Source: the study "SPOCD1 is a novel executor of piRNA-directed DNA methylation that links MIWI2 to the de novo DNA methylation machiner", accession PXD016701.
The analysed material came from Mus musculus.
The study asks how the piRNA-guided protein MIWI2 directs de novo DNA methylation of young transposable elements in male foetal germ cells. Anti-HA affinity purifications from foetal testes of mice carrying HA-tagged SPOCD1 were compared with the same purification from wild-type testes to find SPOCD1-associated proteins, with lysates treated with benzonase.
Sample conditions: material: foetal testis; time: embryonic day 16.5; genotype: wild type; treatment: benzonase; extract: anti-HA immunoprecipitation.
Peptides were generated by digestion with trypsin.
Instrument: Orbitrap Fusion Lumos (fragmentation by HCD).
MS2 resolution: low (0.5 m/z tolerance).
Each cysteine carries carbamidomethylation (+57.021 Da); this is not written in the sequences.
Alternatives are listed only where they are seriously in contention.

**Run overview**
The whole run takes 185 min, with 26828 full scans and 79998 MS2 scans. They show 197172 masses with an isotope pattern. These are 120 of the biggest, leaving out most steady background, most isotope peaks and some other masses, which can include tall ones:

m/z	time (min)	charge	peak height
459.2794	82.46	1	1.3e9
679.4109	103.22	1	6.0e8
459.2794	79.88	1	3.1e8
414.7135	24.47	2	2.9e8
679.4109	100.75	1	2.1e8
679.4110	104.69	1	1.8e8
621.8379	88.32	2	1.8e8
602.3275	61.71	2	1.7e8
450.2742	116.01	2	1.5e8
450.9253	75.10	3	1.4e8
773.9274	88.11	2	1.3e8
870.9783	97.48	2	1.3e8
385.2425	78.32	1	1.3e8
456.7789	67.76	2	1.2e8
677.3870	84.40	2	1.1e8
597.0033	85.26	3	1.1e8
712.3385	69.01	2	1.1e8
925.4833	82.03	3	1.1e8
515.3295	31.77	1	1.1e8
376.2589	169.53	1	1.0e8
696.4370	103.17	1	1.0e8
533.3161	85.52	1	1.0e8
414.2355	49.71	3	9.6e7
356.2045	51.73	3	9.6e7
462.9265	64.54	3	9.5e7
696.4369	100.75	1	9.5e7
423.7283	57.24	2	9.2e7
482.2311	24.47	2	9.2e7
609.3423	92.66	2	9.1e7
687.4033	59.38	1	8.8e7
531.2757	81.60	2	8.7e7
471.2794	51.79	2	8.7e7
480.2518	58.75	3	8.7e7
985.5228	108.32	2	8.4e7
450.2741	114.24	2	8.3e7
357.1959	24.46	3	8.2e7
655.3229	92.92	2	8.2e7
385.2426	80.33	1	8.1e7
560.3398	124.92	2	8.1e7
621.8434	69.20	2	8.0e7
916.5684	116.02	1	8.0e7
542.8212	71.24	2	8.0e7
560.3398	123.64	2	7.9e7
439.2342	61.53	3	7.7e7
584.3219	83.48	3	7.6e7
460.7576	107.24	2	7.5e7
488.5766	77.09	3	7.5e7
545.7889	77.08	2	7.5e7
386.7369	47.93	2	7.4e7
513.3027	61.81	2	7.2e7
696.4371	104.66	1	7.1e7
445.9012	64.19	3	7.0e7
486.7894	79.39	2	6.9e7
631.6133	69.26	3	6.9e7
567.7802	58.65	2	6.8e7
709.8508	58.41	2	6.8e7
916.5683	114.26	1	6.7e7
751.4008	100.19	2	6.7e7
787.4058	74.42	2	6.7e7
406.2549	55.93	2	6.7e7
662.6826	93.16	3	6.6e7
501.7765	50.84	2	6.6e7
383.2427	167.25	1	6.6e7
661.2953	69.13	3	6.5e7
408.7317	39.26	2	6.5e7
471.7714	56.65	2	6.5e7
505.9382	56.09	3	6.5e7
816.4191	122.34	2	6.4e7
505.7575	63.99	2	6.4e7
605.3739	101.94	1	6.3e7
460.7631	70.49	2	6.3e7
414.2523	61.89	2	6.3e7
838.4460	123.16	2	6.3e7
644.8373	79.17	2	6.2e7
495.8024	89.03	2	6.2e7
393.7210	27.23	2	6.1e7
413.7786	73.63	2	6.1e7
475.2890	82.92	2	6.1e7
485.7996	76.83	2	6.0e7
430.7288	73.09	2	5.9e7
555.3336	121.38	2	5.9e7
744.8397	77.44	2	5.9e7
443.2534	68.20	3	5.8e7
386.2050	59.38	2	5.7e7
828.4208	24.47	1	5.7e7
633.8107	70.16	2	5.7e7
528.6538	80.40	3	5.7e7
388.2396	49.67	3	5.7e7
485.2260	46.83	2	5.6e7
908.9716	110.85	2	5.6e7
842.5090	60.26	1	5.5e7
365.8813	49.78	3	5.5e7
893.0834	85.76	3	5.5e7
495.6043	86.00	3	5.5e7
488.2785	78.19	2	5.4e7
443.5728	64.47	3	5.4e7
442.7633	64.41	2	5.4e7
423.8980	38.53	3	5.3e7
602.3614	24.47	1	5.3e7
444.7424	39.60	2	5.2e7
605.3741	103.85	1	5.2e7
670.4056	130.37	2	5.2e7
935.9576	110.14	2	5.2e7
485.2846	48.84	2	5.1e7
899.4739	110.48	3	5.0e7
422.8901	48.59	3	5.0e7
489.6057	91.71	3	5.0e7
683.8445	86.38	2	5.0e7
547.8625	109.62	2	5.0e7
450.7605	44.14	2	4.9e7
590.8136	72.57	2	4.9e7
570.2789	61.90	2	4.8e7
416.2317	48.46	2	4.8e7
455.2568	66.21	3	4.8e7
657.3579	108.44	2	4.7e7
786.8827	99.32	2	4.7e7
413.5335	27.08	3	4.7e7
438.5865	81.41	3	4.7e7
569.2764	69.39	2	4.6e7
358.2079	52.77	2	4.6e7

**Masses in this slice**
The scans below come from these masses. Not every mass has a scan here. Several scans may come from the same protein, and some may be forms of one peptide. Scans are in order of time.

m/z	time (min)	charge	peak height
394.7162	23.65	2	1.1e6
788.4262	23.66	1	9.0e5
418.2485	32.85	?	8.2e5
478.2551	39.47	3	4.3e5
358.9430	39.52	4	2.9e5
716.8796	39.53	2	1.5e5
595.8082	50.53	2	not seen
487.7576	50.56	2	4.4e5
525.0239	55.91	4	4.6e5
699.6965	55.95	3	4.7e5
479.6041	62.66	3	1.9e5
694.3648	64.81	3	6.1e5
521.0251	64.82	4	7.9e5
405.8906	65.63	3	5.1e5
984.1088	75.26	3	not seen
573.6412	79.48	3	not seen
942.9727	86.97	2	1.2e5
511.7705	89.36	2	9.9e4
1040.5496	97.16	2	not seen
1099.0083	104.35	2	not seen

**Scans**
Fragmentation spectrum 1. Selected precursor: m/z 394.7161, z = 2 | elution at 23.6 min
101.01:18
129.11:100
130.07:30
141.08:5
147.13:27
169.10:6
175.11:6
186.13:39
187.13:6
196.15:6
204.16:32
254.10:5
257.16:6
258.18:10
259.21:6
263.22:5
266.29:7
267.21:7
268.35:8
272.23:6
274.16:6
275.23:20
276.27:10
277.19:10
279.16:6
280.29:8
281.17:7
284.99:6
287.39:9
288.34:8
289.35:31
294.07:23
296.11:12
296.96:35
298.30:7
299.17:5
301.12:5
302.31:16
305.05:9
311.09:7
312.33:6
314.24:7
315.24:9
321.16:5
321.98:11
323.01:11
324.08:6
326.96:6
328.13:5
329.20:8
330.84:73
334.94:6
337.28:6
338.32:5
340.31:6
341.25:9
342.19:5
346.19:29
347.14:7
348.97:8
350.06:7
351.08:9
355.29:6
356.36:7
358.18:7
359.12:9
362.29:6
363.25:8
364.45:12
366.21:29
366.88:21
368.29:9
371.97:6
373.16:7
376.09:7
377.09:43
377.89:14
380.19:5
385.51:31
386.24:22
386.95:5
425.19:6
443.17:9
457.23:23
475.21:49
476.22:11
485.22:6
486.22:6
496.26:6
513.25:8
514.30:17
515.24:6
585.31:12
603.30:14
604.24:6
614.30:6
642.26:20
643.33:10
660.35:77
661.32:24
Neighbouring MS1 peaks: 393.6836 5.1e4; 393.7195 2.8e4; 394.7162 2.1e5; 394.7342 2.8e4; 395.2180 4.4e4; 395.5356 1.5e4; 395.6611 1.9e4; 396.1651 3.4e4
Fragment matches:
b2+	129.11
y7+	660.35
y7++	330.84
y5+	475.21
b3+	186.13
y2+	204.16
p-H2O++	385.51
y4+	346.19
y8++	366.21
y1+	147.13
y7+ isotope	661.32
y5-H2O+	457.23
b8+	642.26
y3+	275.23
a2+	101.01
b6+	514.30
y6++	302.31
y6+	603.30
b7+	585.31
b4-H2O+	296.11
y5+ isotope	476.22
y3-NH3+	258.18
b5+	443.17
y4-NH3+	329.20
b4+	314.24
b5-H2O+	425.19
y3-H2O+	257.16
b6+ isotope	515.24
y6+ isotope	604.24
b6-H2O+	496.26
Best match: GAGKEAAGK [99%]

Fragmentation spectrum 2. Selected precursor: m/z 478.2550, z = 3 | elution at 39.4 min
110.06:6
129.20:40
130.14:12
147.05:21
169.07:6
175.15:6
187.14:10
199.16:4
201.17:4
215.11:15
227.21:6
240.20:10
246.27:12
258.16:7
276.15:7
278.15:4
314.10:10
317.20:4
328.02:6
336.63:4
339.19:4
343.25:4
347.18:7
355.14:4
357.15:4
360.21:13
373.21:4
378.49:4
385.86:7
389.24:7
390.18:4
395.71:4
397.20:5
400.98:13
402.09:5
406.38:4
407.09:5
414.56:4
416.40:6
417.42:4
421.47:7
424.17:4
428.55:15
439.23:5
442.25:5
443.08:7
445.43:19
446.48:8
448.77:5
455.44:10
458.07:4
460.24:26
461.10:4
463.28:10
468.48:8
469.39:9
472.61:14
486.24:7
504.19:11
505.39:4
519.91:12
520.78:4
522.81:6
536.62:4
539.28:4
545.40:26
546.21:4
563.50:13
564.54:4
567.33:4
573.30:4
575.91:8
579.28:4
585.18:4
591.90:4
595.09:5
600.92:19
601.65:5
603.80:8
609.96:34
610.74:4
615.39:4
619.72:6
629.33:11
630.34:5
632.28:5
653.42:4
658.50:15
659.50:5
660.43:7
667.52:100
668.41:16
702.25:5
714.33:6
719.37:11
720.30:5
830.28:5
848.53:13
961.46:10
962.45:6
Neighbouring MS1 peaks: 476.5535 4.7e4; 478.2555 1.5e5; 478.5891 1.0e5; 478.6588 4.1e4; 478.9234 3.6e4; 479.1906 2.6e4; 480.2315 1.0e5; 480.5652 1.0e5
Fragment matches:
y11++	667.52
y1-H2O+	129.20
y10++	609.96
y9++	545.40
y1+	147.05
y11+++	445.43
y10-H2O++	600.92
y11-H2O++	658.50
b2+	215.11
y7+	848.53
y6++	360.21
y6+	719.37
y4+	504.19
a2+	187.14
y8+	961.46
y3+	389.24
y2+	276.15
b6+	714.33
y8+ isotope	962.45
y5+	632.28
y6+ isotope	720.30
b5+	585.18
Best match: VDEKLESKDIEK [99%]

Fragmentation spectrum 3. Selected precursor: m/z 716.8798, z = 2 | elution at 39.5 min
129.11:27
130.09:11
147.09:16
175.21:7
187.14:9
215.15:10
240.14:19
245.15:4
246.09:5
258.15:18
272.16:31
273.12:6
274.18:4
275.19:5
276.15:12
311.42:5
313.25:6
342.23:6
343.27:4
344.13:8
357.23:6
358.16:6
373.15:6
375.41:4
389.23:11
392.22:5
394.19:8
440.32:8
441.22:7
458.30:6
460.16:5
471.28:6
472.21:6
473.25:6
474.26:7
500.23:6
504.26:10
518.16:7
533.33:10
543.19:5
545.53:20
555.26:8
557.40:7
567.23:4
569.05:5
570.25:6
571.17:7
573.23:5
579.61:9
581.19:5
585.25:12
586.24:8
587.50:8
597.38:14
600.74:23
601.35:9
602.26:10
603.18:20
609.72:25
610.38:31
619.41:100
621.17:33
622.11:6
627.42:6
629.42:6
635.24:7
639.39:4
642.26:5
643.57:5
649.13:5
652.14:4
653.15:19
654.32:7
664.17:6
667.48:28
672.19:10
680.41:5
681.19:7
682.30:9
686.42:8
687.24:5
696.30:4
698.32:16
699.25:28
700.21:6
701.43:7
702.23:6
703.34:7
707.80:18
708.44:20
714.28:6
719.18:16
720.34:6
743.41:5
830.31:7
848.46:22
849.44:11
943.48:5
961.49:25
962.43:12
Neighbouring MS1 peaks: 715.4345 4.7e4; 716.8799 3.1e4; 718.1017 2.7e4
Same neutral mass as scan 2, at another charge and at about the same time. Recurring here: scan 2's y2+, y3+, y4+, y7+, y8+, y9++, y10++ and y11++.
Fragment matches:
y11++	667.48
y1-H2O+	129.11
y8+	961.49
y10++	609.72
y7+	848.46
y9++	545.53
y2-H2O+	258.15
p-H2O++	707.80
y1+	147.09
y2+	276.15
y8+ isotope	962.43
b5+	585.25
y7+ isotope	849.44
y3+	389.23
y4+	504.26
b2+	215.15
a2+	187.14
b3+	344.13
a5+	557.40
y6-H2O+	701.43
b4+	472.21
b6+	714.28
y8-H2O+	943.48
b6-H2O+	696.30
b5-H2O+	567.23
Best match: VDEKLESKDIEK [99%]

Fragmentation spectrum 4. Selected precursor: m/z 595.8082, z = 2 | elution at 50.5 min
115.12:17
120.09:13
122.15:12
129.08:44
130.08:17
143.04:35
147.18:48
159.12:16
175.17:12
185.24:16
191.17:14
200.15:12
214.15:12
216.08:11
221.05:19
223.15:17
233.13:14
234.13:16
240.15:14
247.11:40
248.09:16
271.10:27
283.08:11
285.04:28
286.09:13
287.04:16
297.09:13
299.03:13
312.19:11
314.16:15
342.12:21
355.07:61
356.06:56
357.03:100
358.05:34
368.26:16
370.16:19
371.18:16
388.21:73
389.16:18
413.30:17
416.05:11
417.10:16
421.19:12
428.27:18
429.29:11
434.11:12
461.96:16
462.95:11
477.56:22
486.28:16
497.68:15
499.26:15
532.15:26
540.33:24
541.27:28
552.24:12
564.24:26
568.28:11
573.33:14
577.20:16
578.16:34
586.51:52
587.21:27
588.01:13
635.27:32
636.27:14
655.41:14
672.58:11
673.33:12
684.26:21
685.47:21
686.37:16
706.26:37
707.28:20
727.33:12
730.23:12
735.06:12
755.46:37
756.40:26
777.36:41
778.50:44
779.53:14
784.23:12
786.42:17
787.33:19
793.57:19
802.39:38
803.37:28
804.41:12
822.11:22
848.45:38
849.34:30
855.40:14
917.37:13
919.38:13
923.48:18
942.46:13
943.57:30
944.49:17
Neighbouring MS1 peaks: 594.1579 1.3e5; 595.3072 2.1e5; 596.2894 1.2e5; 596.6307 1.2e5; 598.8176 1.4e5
Fragment matches:
y4+	388.21
y1+	147.18
y1-H2O+	129.08
b8+	802.39
y4+ isotope	389.16
y2+	234.13
b4-H2O+	368.26
b5+ or y5-H2O+	499.26
b7-H2O+	655.41
y9+	917.37
b7+ or y7-H2O+	673.33
b2+ or y2-H2O+	216.08
Best match: KSGILSSEPGSQ selected as M+1 [99%]

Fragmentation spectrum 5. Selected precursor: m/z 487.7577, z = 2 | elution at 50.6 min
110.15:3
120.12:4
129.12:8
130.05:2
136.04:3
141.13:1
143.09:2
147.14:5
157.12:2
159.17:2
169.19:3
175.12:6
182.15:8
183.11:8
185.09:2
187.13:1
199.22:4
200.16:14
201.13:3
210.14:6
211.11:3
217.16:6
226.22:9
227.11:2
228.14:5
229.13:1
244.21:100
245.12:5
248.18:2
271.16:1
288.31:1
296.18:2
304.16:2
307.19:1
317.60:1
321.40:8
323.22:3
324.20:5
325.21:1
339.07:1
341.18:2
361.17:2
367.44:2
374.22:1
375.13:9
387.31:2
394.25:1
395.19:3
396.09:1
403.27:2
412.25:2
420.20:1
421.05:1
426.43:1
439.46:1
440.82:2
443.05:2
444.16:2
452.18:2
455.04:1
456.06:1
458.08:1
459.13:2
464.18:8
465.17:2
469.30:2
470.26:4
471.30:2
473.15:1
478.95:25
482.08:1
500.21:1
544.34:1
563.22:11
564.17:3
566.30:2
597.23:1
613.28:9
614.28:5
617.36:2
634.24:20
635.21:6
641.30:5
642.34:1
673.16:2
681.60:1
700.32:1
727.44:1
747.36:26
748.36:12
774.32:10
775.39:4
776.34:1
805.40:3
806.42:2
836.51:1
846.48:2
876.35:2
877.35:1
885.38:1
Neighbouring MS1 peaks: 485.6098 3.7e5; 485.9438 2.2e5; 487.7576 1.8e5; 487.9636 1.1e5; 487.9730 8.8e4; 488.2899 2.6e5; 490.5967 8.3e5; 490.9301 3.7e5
Fragment matches:
y6+	747.36
p-H2O++	478.95
y5+	634.24
a2+	200.16
y6+ isotope	748.36
y4+	563.22
y3+	464.18
y1+	175.12
b2-H2O+	210.14
y5+ isotope	635.21
b3-NH3+	324.20
b2+	228.14
b4-NH3+	395.19
y4+ isotope	564.17
b3-H2O+	323.22
y3+ isotope	465.17
y2+	304.16
y1-H2O+	157.12
b4-NH3+ isotope	396.09
Best match: QVIAVCER [99%]

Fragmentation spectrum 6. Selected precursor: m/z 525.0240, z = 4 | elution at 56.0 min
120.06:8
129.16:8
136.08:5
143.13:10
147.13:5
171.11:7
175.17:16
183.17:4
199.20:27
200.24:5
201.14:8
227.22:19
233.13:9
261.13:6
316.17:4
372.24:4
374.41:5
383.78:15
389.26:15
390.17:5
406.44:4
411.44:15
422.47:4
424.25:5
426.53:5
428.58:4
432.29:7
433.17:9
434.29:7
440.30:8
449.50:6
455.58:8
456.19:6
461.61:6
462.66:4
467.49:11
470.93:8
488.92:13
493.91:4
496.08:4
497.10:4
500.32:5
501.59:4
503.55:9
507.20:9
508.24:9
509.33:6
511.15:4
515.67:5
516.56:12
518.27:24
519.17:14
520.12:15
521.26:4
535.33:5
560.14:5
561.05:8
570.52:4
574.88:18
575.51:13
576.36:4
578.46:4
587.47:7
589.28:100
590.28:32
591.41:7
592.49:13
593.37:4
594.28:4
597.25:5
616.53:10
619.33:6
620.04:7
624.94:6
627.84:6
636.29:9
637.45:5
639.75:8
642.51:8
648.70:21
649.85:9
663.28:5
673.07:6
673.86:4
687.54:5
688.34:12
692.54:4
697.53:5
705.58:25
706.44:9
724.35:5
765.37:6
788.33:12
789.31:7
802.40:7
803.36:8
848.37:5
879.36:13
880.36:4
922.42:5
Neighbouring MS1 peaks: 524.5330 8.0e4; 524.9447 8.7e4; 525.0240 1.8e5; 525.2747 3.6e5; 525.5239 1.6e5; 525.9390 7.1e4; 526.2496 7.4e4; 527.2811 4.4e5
Fragment matches:
y5+	589.28
y5+ isotope	590.28
a2+	199.20
b13++	705.58
y4+	518.27
b12++	648.70
b2+	227.22
b11++	574.88
y1+	175.17
y3+	389.26
b11+++	383.78
y6+	688.34
y7+	802.40
y3+ isotope	390.17
y3-NH3+	372.24
Best match: IIAAKDHASIQM[+15.9949]NVAEVDR [99%]

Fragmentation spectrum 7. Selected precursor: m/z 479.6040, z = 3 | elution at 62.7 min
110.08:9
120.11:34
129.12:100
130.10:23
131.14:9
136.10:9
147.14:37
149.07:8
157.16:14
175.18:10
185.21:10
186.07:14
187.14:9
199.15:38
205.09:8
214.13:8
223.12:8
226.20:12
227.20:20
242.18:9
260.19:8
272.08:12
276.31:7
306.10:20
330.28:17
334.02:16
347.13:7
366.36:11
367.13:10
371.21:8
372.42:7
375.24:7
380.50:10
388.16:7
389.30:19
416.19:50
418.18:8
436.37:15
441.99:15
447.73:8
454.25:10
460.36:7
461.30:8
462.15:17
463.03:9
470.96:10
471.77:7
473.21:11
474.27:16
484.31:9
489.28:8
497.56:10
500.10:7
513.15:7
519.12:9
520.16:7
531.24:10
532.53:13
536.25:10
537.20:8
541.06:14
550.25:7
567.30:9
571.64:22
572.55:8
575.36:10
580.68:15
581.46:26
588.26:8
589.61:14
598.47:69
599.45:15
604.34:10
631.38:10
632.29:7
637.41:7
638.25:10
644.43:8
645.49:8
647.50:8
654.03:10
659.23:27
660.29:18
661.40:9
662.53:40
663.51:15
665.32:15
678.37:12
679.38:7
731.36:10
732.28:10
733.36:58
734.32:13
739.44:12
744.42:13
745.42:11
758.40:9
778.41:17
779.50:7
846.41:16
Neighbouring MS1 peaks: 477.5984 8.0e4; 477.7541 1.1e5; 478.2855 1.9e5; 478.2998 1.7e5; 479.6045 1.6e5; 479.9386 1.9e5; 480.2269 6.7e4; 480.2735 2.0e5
Fragment matches:
y1-H2O+	129.12
y10++	598.47
y11++	662.53
y1+	147.14
F immonium	120.11
b6+	659.23
b6++	330.28
y6+	778.41
y5+	665.32
y9++	541.06
b5+	531.24
y4+	536.25
y8++	497.56
b2+ or y2-H2O+	242.18
y2+	260.19
a2+	214.13
b5-H2O+	513.15
y6+ isotope	779.50
Best match: LKDSSKLEEFIK [98%]

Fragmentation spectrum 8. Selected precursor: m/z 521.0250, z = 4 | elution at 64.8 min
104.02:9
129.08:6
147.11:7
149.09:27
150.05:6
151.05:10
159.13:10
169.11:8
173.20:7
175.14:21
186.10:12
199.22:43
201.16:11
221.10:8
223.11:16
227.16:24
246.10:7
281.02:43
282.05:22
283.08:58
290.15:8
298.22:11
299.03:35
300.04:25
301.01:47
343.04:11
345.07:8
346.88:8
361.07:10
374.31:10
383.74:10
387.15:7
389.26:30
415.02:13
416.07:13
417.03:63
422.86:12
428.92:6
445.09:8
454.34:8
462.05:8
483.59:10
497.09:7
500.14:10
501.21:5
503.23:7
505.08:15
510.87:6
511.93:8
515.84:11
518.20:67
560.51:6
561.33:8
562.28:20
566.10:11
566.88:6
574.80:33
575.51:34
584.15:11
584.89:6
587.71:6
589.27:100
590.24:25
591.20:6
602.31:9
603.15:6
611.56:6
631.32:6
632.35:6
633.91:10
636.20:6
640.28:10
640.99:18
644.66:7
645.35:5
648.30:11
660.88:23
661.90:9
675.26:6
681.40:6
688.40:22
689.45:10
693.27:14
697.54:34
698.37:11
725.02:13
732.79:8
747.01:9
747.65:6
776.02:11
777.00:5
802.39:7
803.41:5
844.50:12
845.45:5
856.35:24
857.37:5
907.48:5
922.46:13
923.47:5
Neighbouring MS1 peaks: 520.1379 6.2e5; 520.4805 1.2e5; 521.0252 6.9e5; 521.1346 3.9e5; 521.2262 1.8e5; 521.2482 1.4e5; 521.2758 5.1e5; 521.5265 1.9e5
Against scan 6, this peptide measures about 16.00 Da lighter. The peaks in common include that scan's b2+, b11++, y1+, y3+, y4+, y5+, y6+ and y7+. Moved by the same mass, divided by the ion's charge: that scan's b12++ to 640.28, b13++ to 697.54.
Fragment matches:
y5+	589.27
y4+	518.20
a2+	199.22
b13++	697.54
b11++	574.80
y3+	389.26
y5+ isotope	590.24
b2+	227.16
y6+	688.40
y1+	175.14
b3+	298.22
b12++	640.28
y6+ isotope	689.45
M immonium	104.02
b14++	747.01
y2+	290.15
b9++	454.34
y7+	802.39
b10++	510.87
y10++	587.71
b9+	907.48
Best match: IIAAKDHASIQMNVAEVDR [99%]

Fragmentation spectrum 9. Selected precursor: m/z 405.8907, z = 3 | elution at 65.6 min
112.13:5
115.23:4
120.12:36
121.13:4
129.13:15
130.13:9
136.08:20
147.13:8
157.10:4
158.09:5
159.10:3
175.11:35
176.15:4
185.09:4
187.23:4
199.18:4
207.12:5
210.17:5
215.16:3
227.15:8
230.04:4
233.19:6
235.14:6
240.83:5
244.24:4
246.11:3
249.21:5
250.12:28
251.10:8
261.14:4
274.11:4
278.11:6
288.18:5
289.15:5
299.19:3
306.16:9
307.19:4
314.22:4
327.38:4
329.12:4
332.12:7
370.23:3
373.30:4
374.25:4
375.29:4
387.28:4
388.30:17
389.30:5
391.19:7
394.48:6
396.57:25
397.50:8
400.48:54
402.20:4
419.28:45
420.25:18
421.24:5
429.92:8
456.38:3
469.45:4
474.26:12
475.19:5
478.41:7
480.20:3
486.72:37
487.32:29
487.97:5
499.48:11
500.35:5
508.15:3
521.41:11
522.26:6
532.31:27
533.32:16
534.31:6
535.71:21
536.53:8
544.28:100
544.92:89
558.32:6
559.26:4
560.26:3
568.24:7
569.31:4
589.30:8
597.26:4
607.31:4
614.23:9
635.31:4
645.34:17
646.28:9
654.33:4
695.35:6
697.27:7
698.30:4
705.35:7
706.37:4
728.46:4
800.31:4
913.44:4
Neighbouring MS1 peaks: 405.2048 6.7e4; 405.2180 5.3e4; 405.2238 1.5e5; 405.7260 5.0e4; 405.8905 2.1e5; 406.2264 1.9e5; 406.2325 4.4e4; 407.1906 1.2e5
Fragment matches:
y9++	544.28
y4+	487.32
y1-H2O+	129.13
y1+	147.13
y6+	728.46
Best match: EEDNQLIVKK [45%]

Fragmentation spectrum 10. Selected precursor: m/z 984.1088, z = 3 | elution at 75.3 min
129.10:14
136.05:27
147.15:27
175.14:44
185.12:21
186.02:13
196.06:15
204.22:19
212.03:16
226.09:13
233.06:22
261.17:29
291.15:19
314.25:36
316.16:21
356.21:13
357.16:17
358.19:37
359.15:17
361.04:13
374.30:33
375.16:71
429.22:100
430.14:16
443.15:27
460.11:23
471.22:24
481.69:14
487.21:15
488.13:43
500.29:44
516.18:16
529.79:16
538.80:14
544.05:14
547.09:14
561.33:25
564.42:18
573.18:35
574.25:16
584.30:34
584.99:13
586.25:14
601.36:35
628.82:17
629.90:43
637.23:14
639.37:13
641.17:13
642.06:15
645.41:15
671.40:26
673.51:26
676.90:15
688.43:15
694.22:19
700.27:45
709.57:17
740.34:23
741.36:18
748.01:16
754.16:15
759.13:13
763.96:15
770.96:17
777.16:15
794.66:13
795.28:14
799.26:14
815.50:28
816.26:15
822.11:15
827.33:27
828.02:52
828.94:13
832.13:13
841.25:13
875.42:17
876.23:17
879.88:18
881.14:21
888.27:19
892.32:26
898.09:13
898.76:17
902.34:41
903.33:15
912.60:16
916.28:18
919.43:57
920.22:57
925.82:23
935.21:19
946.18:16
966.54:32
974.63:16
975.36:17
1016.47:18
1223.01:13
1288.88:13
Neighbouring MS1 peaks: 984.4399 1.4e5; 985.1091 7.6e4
Fragment matches:
y4+	429.22
b3+	375.16
y7+	700.27
y5+	500.29
y12++	629.90
b4+	488.13
y9+	902.34
b3-NH3+	358.19
y3-H2O+	314.25
b5+	601.36
b5-NH3+	584.30
y8+	815.50
Y immonium	136.05
y1+	147.15
b4-NH3+	471.22
y18++	881.14
y2+	204.22
y10+	1016.47
b3-H2O+	357.16
y4+ isotope	430.14
b2+	212.03
b6+	688.43
y1-H2O+	129.10
y25++	1288.88
Best match: NPYLLSEEEDGDGDASIENSDAEAPKGK [99%]

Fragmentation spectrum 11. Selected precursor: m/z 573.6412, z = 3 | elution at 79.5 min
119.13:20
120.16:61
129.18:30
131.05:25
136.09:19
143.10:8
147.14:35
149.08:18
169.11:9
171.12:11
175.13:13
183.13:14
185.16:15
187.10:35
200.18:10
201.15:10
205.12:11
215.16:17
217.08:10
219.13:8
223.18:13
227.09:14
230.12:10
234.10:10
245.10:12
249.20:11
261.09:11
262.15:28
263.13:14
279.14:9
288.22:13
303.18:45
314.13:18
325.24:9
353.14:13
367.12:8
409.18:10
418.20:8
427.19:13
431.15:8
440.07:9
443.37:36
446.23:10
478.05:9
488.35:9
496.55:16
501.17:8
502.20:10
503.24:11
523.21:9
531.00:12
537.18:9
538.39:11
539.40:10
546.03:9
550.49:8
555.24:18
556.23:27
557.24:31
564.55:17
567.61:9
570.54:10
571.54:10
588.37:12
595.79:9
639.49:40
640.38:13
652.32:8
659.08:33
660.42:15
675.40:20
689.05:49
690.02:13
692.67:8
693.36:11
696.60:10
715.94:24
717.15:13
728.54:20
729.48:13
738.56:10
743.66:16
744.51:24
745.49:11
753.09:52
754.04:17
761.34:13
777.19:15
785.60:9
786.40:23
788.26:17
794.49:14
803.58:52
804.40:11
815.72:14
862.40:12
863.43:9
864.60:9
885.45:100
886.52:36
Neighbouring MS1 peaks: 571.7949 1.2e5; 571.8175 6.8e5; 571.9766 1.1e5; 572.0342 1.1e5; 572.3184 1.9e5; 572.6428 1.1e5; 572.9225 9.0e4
Fragment matches:
y14++	803.58
y13++	753.09
y12++	689.05
y2+	303.18
y11++	639.49
a2+	187.10
b2+	215.16
y5+ or b6+	660.42
y1+	175.13
y10++	595.79
y3+	418.20
Best match: ITQVSMASLKELDQR [99%]

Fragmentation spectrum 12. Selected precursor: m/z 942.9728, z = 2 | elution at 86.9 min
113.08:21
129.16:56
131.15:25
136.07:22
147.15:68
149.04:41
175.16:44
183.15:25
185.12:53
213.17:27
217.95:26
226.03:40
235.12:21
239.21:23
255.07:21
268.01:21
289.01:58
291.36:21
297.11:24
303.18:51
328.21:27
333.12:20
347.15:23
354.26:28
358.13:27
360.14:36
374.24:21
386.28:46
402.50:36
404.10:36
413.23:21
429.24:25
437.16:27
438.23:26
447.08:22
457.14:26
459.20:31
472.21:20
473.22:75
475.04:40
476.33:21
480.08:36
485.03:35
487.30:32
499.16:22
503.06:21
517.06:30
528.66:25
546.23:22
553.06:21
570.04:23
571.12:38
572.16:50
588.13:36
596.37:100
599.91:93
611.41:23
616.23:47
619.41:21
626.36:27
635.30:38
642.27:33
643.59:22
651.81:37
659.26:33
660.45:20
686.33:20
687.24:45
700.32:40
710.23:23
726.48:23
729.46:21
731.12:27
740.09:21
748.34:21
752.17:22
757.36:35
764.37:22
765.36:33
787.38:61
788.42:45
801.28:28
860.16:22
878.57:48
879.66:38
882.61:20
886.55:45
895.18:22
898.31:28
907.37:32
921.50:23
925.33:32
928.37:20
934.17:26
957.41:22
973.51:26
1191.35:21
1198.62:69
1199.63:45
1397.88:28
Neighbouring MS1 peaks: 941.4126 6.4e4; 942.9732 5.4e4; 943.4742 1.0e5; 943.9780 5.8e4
Fragment matches:
y11++	599.91
y4+	473.22
y11+	1198.62
y7+	787.38
a2+	185.12
y2+	303.18
y5+	572.16
b6+	616.23
b7+	687.24
y11+ isotope	1199.63
y1+	175.16
y6+	700.32
y12++	635.30
a7+	659.26
b2+	213.17
b3+	328.21
y8+	973.51
p-H2O++	934.17
Best match: VLDCGAAPGAWSQVAVQR [99%]

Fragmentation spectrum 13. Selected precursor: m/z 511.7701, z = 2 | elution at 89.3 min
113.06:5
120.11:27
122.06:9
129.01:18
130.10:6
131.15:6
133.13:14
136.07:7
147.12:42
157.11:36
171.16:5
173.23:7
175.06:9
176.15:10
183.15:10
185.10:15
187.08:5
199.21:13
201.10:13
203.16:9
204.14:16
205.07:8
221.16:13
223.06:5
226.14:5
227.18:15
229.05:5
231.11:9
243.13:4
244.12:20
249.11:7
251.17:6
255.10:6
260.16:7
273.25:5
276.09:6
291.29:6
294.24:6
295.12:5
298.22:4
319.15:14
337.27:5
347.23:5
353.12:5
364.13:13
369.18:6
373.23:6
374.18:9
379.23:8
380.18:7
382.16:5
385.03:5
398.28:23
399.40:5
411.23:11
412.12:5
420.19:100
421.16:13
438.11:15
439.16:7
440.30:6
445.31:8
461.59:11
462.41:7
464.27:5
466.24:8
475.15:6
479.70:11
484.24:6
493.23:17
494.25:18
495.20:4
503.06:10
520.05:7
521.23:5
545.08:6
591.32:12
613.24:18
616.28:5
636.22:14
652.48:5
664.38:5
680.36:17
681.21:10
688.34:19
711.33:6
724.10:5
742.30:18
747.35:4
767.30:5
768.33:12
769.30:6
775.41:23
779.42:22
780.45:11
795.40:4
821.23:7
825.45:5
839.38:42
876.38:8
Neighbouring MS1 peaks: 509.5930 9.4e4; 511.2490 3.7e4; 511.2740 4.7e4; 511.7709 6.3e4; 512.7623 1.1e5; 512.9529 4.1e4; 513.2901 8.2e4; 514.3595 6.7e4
Fragment matches:
y1+	147.12
F immonium	120.11
y6+	779.42
b2+	244.12
y1-H2O+	129.01
y5+	680.36
b2-NH3+	227.18
y6+ isotope	780.45
y5+ isotope	681.21
b7+	876.38
y2+	260.16
y3+	373.23
b2-H2O+	226.14
y2-NH3+	243.13
Best match: DQVCFLLK [90%]

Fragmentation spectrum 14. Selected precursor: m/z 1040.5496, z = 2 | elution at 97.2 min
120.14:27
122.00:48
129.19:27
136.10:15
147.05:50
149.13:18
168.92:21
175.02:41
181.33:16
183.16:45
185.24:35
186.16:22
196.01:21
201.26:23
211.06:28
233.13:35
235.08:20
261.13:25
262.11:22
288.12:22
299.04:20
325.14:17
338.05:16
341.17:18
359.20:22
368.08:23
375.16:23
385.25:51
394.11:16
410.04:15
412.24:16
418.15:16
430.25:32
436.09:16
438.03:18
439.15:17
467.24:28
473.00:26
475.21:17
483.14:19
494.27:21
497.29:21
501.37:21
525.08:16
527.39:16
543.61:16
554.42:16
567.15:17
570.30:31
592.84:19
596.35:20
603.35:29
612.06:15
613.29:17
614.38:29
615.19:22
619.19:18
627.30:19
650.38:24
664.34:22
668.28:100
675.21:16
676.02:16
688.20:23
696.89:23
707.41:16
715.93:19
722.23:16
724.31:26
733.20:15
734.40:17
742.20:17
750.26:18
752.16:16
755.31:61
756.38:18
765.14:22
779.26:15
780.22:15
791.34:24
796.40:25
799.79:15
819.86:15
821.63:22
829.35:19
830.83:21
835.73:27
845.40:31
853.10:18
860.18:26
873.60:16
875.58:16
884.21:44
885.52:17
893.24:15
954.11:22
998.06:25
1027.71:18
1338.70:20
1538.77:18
Fragment matches:
y6+	668.28
y7+	755.31
y3+ or b4+	385.25
y8+	884.21
y1+	175.02
b2+	185.24
b7+	614.38
y4-NH3+	467.24
b8-H2O+	724.31
y6-H2O+	650.38
y2+	288.12
y12+	1338.70
b7-H2O+	596.35
y7+ isotope	756.38
Best match: ALLSSAAQPEDLESPSVPLR [99%]

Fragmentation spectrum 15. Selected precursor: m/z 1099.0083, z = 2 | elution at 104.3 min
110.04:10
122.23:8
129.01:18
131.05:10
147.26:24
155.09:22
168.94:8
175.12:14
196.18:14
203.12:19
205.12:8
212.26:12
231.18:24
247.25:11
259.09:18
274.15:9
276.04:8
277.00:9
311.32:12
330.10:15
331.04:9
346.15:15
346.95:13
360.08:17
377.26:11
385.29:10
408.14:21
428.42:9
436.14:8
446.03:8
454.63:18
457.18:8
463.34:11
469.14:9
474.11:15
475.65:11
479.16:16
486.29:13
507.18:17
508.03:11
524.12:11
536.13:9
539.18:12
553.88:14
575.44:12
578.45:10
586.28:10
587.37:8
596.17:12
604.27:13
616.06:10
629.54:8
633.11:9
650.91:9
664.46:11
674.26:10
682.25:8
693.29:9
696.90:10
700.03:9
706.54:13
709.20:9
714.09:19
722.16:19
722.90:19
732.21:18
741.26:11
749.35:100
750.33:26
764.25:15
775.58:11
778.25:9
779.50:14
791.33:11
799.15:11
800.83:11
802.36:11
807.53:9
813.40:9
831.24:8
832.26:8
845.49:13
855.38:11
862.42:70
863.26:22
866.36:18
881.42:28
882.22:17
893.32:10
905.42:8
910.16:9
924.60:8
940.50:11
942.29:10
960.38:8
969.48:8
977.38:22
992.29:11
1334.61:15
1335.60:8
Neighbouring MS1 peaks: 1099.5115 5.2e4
Fragment matches:
y6+	749.35
y7+	862.42
b2+	231.18
y8+	977.38
a2+	203.12
y2-NH3+	259.09
b7-H2O+	732.21
b3+	360.08
b4+	507.18
a4+	479.16
y11+	1334.61
y1+	175.12
y9++	553.88
b9+	992.29
y4+	524.12
y3+	377.26
b6+	693.29
y2+	276.04
Best match: VMEM[+15.9949]ADGIEVEDLPQFTTR [95%]; else VM[+15.9949]EMADGIEVEDLPQFTTR [5%]
Positional isomers that this scan does not fully resolve.

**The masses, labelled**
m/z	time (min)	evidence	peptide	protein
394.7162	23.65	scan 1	GAGKEAAGK	Hnrnpu
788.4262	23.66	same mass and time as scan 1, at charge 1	GAGKEAAGK	Hnrnpu
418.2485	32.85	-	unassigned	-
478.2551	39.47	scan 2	VDEKLESKDIEK	Nemf
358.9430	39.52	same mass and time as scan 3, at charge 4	VDEKLESKDIEK	Nemf
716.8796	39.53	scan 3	VDEKLESKDIEK	Nemf
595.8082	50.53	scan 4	KSGILSSEPGSQ selected as M+1	Dock5
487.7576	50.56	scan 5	QVIAVCER	Vps11
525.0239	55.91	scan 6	IIAAKDHASIQM[+15.9949]NVAEVDR	Rps21
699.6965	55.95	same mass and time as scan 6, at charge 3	IIAAKDHASIQM[+15.9949]NVAEVDR	Rps21
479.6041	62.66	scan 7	LKDSSKLEEFIK	Vps11
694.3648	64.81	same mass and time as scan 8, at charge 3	IIAAKDHASIQMNVAEVDR	Rps21
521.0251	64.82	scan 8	IIAAKDHASIQMNVAEVDR	Rps21
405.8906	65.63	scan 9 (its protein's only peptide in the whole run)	EEDNQLIVKK (only a guess)	Cd82, if the peptide is right (rests on one peptide)
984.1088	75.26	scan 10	NPYLLSEEEDGDGDASIENSDAEAPKGK	Nemf
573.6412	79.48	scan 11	ITQVSMASLKELDQR	Exoc2
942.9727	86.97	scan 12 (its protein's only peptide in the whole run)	VLDCGAAPGAWSQVAVQR	Mrm2 (rests on one peptide)
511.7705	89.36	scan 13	DQVCFLLK	Spg11
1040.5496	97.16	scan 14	ALLSSAAQPEDLESPSVPLR	Spg11
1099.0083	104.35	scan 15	VMEM[+15.9949]ADGIEVEDLPQFTTR (site uncertain)	Cdkn2aipnl

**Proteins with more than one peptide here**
- Scans 2, 3 and 10: 2 peptides of Ribosome quality control complex subunit NEMF (Nemf, Q8CCP0). These scans cover residues 213-224 and 412-439 of its 1064 residues.
- Scans 5 and 7: 2 peptides of Vacuolar protein sorting-associated protein 11 homolog (Vps11, Q91W86). These scans cover residues 464-475 and 704-711 of its 941 residues.
- Scans 13 and 14: 2 peptides of Spatacsin (Spg11, Q3UHA3). These scans cover residues 1586-1593 and 1919-1938 of its 2430 residues.